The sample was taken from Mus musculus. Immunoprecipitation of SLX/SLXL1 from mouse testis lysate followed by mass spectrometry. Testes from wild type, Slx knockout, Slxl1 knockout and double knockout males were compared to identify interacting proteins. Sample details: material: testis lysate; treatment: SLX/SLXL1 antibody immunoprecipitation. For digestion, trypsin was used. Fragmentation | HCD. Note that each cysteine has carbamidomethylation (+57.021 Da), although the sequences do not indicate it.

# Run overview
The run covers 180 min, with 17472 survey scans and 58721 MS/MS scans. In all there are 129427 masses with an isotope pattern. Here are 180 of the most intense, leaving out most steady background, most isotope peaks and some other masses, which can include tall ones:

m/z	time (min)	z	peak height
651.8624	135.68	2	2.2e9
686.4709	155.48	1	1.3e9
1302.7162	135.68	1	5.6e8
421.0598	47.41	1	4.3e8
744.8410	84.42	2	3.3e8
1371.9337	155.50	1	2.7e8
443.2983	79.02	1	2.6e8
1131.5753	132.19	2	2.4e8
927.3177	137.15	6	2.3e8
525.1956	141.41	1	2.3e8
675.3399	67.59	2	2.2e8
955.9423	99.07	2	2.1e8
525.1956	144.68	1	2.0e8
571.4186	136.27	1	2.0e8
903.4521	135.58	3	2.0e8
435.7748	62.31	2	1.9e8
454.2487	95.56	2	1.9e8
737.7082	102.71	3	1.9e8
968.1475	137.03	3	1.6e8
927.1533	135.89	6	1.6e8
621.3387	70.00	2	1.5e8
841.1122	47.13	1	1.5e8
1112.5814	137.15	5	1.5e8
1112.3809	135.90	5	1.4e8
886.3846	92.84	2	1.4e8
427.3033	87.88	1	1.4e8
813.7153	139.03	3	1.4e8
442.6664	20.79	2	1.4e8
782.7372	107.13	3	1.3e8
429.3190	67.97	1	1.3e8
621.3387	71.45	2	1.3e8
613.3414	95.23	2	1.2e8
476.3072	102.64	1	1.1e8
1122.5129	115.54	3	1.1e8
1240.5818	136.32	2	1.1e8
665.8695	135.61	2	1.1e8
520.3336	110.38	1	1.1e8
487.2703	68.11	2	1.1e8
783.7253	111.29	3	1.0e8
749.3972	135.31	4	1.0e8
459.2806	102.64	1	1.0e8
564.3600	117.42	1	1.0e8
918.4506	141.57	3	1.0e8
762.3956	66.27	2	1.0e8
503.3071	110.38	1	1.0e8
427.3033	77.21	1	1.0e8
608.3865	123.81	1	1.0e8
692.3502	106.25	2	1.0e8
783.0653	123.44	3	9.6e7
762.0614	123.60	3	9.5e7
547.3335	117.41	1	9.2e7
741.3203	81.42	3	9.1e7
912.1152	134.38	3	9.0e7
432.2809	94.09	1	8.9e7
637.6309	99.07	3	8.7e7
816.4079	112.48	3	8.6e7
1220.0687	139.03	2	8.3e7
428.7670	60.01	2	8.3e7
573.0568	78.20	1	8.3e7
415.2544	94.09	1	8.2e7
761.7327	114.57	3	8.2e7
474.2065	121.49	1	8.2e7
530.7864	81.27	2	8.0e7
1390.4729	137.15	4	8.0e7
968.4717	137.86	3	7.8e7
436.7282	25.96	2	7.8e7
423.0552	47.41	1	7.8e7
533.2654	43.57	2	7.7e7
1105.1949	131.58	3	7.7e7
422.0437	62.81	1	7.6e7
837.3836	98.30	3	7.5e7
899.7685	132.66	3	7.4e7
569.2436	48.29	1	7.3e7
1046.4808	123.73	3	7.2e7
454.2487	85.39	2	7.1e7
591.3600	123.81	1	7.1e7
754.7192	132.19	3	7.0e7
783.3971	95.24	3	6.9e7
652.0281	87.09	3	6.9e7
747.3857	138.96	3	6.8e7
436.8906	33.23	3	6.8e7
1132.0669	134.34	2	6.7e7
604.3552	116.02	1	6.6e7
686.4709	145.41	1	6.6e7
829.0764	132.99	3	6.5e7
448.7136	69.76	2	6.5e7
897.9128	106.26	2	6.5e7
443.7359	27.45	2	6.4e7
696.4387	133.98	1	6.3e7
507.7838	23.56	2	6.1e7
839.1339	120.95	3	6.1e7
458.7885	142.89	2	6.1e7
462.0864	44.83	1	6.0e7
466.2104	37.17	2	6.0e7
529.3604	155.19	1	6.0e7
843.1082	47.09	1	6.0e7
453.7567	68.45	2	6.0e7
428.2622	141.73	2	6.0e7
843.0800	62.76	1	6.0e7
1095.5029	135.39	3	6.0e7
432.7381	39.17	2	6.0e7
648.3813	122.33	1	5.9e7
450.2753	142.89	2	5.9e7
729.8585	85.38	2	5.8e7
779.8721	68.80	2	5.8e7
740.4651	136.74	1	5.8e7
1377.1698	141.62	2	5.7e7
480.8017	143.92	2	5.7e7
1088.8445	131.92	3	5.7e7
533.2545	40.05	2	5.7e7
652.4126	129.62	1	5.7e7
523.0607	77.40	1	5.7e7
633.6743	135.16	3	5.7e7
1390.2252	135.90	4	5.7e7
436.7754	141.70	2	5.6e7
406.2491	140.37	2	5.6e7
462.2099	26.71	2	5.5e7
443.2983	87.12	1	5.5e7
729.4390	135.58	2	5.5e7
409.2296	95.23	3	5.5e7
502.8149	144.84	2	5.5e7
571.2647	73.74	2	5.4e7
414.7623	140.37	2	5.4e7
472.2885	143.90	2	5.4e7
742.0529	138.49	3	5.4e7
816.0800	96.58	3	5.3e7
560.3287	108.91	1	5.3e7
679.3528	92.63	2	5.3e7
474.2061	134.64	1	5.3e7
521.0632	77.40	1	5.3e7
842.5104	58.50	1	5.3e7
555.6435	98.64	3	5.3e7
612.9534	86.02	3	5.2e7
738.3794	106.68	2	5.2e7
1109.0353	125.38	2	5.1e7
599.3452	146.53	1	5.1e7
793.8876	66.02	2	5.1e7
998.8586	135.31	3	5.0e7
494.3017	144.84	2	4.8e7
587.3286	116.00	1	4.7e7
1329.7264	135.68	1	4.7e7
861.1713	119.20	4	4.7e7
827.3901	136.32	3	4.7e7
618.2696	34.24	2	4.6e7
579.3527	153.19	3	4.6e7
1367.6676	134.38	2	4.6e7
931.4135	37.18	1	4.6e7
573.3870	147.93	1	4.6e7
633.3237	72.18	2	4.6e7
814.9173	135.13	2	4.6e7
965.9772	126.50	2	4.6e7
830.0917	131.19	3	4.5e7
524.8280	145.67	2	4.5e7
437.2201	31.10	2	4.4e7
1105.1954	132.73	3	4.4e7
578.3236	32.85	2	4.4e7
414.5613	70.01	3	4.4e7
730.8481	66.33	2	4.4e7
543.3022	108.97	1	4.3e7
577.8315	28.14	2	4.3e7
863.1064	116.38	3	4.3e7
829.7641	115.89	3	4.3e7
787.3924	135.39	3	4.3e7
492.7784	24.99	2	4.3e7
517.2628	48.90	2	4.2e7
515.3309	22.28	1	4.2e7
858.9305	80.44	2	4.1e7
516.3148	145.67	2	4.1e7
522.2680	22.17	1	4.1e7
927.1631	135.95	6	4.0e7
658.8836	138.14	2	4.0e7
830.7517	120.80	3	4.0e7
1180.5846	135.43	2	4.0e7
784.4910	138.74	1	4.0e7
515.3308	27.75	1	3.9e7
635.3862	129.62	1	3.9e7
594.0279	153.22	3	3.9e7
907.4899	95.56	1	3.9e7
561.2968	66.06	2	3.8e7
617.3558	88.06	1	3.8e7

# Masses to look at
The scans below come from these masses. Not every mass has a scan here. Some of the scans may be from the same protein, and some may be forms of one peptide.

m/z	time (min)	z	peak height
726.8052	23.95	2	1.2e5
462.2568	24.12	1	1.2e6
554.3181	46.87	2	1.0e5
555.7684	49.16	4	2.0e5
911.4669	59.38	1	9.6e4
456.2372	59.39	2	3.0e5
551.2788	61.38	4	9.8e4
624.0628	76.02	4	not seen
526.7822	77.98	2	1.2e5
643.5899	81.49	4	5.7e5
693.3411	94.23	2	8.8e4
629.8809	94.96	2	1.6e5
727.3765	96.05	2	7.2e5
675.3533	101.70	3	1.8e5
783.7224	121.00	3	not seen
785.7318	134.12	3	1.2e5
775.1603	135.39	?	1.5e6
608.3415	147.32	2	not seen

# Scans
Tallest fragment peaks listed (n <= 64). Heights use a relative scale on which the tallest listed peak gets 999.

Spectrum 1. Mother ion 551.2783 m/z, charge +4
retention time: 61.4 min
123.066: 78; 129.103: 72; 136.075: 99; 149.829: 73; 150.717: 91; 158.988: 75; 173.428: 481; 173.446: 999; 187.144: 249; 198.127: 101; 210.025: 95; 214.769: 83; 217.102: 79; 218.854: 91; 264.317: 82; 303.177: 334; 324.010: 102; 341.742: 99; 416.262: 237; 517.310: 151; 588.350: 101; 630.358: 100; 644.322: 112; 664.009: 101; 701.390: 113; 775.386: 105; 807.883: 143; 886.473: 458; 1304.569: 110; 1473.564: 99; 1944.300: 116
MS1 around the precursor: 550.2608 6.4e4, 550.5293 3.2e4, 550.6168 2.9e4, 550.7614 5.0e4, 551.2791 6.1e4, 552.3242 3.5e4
Candidate: GSGLAHLPSSNHETPEATLAGR
Match confidence: uncertain, 60%
Next best: other [uncertain, 40%]
From: Centrosomal protein of 170 kDa protein B (Cep170b, Q80U49), if the peptide is right
Identified fragments:
* 303.18 = y3
* 416.26 = y4
* 517.31 = y5
* 588.35 = y6
* 807.88 = b16 2+

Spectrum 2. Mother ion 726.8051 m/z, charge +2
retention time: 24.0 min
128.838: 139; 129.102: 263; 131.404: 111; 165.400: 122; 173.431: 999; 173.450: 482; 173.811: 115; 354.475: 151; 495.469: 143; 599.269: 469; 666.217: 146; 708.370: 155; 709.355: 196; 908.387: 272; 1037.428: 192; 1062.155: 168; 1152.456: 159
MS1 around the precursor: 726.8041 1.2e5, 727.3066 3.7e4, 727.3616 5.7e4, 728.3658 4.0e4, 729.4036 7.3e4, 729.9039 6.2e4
Candidate: GDKDESSDGGMAQR
Match confidence: uncertain, 60%
Next best: other [uncertain, 40%]
From: Centrosomal protein of 170 kDa protein B (Cep170b, Q80U49), if the peptide is right
Identified fragments:
* 908.39 = y9
* 1037.43 = y10
* 1152.46 = y11

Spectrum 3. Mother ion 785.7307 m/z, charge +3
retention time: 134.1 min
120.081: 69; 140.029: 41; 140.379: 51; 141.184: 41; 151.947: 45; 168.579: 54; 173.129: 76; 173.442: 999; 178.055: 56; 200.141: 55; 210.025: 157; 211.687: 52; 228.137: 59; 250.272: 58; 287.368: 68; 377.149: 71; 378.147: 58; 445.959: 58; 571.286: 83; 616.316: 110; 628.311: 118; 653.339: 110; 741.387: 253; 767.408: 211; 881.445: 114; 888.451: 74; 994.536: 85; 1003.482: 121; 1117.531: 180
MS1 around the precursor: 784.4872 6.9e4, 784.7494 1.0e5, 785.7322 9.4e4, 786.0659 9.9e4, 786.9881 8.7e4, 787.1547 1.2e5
Candidate: NREEVIFDNLMLNPVSQLSH
Match confidence: probable, 90%
From: Centrosomal protein of 170 kDa protein B (Cep170b, Q80U49)
Identified fragments:
* 120.08 = imm(F)
* 377.15 = internal FDN
* 571.29 = y5
* 628.31 = b5
* 741.39 = b6
* 767.41 = y7
* 881.45 = y8
* 888.45 = b7
* 994.54 = y9
* 1003.48 = b8
* 1117.53 = b9

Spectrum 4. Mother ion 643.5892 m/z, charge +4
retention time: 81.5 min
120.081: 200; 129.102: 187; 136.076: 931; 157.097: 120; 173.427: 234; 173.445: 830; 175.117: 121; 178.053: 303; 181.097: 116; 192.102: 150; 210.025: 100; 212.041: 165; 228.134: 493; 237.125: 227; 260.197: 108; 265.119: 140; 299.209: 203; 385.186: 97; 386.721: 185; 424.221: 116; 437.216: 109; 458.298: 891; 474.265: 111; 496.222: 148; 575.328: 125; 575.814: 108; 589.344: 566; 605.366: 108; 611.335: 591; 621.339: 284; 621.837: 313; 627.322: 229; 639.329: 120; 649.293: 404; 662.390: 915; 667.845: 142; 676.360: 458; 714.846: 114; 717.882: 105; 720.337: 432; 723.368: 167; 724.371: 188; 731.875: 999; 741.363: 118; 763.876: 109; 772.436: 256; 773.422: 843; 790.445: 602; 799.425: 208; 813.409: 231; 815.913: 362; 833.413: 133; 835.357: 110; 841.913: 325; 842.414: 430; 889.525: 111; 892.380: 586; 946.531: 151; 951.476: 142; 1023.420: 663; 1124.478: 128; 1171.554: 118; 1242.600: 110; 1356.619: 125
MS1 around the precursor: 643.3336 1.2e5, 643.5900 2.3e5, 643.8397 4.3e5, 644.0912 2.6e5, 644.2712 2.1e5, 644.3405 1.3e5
Candidate: VGAVNADKHQSLGGQYGVQGFPTIK
Match confidence: secure, 99%
From: Protein disulfide-isomerase A6 (Pdia6, Q922R8)
Identified fragments:
* 120.08 = imm(F)
* 129.10 = a2
* 136.08 = imm(Y)
* 157.10 = b2
* 228.13 = b3
* 260.20 = y2
* 386.72 = y7-H2O 2+
* 424.22 = b5-NH3
* 458.30 = y4
* 605.37 = y5
* 627.32 = b7
* 639.33 = b13 2+
* 662.39 = y6
* 667.85 = b14 2+
* 676.36 = y13 2+
* 723.37 = b15-NH3 2+
* 724.37 = y14-NH3 2+
* 731.88 = b15 2+
* 772.44 = y7-H2O
* 773.42 = y7-NH3
* 790.45 = y7
* 813.41 = b16 2+
* 833.41 = b17-NH3 2+
* 841.91 = b17 2+
* 842.41 = b17 2+ M+1
* 889.53 = y8
* 946.53 = y9
Looks chimeric with: YTMGDAPDFDR/2 at m/z 644.27, with y1 175.12, b2 265.12, y3 437.22, y5 649.29, y6 720.34, y7 835.36, y8 892.38, y9 1023.42

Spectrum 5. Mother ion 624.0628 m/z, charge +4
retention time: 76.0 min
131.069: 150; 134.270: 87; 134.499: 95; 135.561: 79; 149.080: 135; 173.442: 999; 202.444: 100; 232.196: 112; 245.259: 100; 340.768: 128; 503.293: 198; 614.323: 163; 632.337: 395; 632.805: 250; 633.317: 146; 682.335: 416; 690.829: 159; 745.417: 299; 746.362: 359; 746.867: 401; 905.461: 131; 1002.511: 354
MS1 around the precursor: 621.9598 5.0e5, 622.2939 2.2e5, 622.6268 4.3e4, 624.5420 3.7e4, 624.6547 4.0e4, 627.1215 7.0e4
Candidate: LPCTCHRPELVQPCLEQSLR
Match confidence: probable, 90%
From: Aldo-keto reductase family 1, member C-like (Akr1cl, Q3UXL1)
Identified fragments:
* 503.29 = y4
* 614.32 = y5-H2O
* 632.34 = y5
* 632.81 = b10 2+
* 682.34 = b11 2+
* 745.42 = y6
* 746.36 = b12 2+
* 746.87 = b12 2+ M+1
* 905.46 = y7
* 1002.51 = y8

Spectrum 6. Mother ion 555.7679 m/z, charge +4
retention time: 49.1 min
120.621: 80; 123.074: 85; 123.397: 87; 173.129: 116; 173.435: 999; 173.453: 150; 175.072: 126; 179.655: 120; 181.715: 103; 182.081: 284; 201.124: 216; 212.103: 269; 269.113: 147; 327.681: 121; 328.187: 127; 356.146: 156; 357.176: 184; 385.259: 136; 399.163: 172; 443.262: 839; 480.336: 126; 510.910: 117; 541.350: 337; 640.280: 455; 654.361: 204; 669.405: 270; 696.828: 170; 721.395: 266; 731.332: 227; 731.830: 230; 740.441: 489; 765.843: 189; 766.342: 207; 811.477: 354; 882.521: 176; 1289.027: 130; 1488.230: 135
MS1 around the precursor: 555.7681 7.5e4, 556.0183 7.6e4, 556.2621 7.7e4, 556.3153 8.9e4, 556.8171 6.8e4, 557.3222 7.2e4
Candidate: SSHSICNVQHELSSPNPAQK
Match confidence: probable, 90%
From: G kinase-anchoring protein 1 (Gkap1, Q9JMB0)
Identified fragments:
* 175.07 = b2
* 327.68 = y6 2+
* 399.16 = b4
* 443.26 = y4
* 640.28 = b11 2+
* 654.36 = y6
* 696.83 = b12 2+
* 731.33 = b13-H2O 2+
* 731.83 = b13-NH3 2+

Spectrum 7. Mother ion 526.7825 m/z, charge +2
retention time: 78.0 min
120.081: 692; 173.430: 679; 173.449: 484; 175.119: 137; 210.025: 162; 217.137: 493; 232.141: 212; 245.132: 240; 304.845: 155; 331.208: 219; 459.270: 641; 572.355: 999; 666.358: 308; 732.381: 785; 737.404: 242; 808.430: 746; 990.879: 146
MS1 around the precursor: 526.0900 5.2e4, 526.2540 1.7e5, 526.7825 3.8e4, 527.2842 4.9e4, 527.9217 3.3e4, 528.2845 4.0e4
Candidate: MLAAATAFTR
Match confidence: probable, 90%
From: Centriolar and ciliogenesis-associated protein HYLS1 (Hyls1, Q9CXX0)
Identified fragments:
* 120.08 = imm(F)
* 175.12 = y1
* 217.14 = a2
* 245.13 = b2
* 666.36 = y6
* 737.40 = y7
* 808.43 = y8
Looks chimeric with: GDFCIQVGR/2 at m/z 526.25, with y2 232.14, y3 331.21, y4 459.27, y5 572.36, y6 732.38

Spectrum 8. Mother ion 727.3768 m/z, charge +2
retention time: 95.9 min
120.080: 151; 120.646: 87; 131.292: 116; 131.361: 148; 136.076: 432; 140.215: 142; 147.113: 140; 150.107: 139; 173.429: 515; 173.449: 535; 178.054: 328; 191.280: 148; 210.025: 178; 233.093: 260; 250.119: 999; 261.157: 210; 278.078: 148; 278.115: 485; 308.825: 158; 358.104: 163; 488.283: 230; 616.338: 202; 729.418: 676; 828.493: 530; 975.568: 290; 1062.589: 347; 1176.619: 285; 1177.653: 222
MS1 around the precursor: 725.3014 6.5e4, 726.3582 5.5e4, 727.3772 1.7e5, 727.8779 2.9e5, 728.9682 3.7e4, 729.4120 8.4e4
Candidate: NYNSFVLQNLNK
Match confidence: secure, 99%
From: Calicin (Ccin, Q8CDE2)
Identified fragments:
* 120.08 = imm(F)
* 136.08 = imm(Y)
* 147.11 = y1
* 250.12 = a2
* 261.16 = y2
* 278.12 = b2
* 488.28 = y4
* 616.34 = y5
* 729.42 = y6
* 828.49 = y7
* 975.57 = y8
* 1062.59 = y9
* 1176.62 = y10

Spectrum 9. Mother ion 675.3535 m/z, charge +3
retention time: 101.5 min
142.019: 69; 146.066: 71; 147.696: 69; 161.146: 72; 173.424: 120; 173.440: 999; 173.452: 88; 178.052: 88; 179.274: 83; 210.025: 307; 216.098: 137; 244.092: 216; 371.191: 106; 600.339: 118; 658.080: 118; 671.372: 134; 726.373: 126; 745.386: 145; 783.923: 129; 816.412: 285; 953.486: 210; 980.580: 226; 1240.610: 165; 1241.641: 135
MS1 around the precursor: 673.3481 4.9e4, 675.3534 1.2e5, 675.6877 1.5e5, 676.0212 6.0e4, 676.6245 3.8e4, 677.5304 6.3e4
Candidate: NELTVQVSSLHAALEQER
Match confidence: probable, 90%
From: G kinase-anchoring protein 1 (Gkap1, Q9JMB0)
Identified fragments:
* 216.10 = a2
* 244.09 = b2
* 745.39 = y6
* 783.92 = y14 2+
* 816.41 = y7
* 953.49 = y8
* 1240.61 = y11
Looks chimeric with: QLEPLVAPLADGK/2 at m/z 675.89, with b3 371.19, y6 600.34, y7 671.37, y10 980.58

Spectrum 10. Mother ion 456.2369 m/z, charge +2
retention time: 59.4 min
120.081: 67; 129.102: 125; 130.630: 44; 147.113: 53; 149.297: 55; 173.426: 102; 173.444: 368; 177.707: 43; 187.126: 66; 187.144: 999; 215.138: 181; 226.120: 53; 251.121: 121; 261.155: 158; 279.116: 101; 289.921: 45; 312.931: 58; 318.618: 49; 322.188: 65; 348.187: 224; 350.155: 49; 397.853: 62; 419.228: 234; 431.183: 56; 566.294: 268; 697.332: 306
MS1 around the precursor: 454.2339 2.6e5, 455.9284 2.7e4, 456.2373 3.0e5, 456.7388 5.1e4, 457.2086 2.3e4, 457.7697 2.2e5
Candidate: TLMFASNK
Match confidence: secure, 99%
From: Calicin (Ccin, Q8CDE2)
Identified fragments:
* 120.08 = imm(F)
* 129.10 = y1-H2O
* 147.11 = y1
* 187.14 = a2
* 215.14 = b2
* 251.12 = internal MF-CO
* 261.16 = y2
* 279.12 = internal MF
* 348.19 = y3
* 350.16 = internal MFA
* 419.23 = y4
* 566.29 = y5
* 697.33 = y6

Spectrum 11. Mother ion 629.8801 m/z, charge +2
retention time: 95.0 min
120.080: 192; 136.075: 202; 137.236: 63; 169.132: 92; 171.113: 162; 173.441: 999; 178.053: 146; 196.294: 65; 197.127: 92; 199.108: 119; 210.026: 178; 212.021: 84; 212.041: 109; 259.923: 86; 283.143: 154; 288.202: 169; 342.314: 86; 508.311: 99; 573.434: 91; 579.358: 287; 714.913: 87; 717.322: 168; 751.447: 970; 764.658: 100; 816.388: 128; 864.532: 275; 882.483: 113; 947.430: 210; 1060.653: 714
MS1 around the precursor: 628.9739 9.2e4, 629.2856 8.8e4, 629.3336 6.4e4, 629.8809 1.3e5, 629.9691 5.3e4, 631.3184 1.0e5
Candidate: TPPVLPAPLTPR
Match confidence: probable, 90%
From: Centrosomal protein of 170 kDa protein B (Cep170b, Q80U49)
Identified fragments:
* 169.13 = internal PV-CO
* 171.11 = a2
* 197.13 = internal PV
* 199.11 = b2
* 508.31 = b5
* 579.36 = y11 2+
* 751.45 = y7
* 864.53 = y8
* 1060.65 = y10

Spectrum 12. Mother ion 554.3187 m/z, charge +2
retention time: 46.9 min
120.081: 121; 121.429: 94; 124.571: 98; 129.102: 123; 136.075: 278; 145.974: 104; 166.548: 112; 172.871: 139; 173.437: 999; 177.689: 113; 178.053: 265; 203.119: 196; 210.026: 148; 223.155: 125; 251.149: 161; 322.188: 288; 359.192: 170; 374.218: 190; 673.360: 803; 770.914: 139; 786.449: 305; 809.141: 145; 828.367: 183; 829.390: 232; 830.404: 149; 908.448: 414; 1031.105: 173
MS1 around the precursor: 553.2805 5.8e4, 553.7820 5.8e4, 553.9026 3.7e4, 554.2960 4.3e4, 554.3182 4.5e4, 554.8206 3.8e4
Candidate: AIHIIGEQAR
Match confidence: uncertain, 50%
Next best: other [uncertain, 50%]
From: Sperm-associated antigen 16 protein (Spag16, Q8K450), if the peptide is right
Identified fragments:
* 322.19 = b3
* 374.22 = y3
* 673.36 = y6
* 786.45 = y7

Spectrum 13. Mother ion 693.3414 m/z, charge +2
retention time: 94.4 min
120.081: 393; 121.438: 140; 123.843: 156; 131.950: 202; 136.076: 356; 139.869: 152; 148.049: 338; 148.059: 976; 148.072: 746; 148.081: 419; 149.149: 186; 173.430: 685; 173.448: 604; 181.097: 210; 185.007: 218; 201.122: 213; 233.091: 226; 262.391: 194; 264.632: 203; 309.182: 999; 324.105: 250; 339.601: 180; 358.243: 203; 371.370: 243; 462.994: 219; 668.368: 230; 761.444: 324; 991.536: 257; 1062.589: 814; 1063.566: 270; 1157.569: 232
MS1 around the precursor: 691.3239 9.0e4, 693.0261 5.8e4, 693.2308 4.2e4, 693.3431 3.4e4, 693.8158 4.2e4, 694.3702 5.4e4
Candidate: YCATESLSSLVR
Match confidence: probable, 90%
From: Cholesterol transporter ABCA5 (Abca5, Q8K448)
Identified fragments:
* 136.08 = imm(Y)
* 324.11 = b2
* 761.44 = y7
* 991.54 = y9
* 1062.59 = y10

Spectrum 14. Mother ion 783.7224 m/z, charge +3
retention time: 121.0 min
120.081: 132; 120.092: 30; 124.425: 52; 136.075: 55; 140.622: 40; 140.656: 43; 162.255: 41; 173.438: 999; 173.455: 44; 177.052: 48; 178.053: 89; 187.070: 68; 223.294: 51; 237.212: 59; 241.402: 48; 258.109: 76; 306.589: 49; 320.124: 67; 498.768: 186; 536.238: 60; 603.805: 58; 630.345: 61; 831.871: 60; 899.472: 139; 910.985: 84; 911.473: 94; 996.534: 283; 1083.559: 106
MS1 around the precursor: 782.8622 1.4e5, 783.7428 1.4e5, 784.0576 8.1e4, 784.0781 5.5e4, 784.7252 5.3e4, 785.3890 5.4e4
Candidate: DAAPASQEPSQALSPPAGLAEWR
Match confidence: uncertain, 60%
Next best: other [uncertain, 40%]
From: Acyl-coenzyme A diphosphatase NUDT19 (Nudt19, P11930), if the peptide is right
Identified fragments:
* 187.07 = b2
* 258.11 = b3
* 498.77 = y9 2+
* 899.47 = y8
* 996.53 = y9
* 1083.56 = y10

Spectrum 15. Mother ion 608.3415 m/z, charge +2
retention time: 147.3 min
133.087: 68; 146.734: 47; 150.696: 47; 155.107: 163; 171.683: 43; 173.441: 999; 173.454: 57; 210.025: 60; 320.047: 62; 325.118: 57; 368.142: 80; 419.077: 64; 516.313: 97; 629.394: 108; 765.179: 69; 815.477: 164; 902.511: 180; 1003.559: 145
Candidate: [Acetyl]-AVTSWLEVLR
Match confidence: secure, 99%
From: Protein DPCD (Dpcd, Q8BPA8)
Identified fragments:
* 516.31 = y4
* 629.39 = y5
* 815.48 = y6
* 902.51 = y7
* 1003.56 = y8

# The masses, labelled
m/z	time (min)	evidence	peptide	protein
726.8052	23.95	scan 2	GDKDESSDGGMAQR (uncertain)	Cep170b, if the peptide is right
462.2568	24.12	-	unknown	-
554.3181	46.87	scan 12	AIHIIGEQAR (uncertain)	Spag16, if the peptide is right
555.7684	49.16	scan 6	SSHSICNVQHELSSPNPAQK	Gkap1
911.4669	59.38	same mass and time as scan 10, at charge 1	TLMFASNK	Ccin
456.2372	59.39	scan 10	TLMFASNK	Ccin
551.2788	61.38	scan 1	GSGLAHLPSSNHETPEATLAGR (uncertain)	Cep170b, if the peptide is right
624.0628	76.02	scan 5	LPCTCHRPELVQPCLEQSLR	Akr1cl
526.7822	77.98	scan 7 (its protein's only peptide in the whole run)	MLAAATAFTR	Hyls1 (rests on one peptide)
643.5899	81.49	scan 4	VGAVNADKHQSLGGQYGVQGFPTIK	Pdia6
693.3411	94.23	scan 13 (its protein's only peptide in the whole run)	YCATESLSSLVR	Abca5 (rests on one peptide)
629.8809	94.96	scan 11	TPPVLPAPLTPR	Cep170b
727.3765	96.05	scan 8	NYNSFVLQNLNK	Ccin
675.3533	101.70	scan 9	NELTVQVSSLHAALEQER	Gkap1
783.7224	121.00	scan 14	DAAPASQEPSQALSPPAGLAEWR (uncertain)	Nudt19, if the peptide is right
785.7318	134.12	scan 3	NREEVIFDNLMLNPVSQLSH	Cep170b
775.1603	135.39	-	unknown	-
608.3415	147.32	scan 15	[Acetyl]-AVTSWLEVLR	Dpcd

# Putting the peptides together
- Scans 3 and 11: 2 peptides of Centrosomal protein of 170 kDa protein B (Cep170b, Q80U49). These scans cover residues 520-531 and 1411-1430 of its 1574 residues. Scans 1 and 2 may belong here too.
- Scans 6 and 9: 2 peptides of G kinase-anchoring protein 1 (Gkap1, Q9JMB0). These scans cover residues 85-104 and 320-337 of its 366 residues.
- Scans 8 and 10: 2 peptides of Calicin (Ccin, Q8CDE2). These scans cover residues 9-20 and 232-239 of its 588 residues.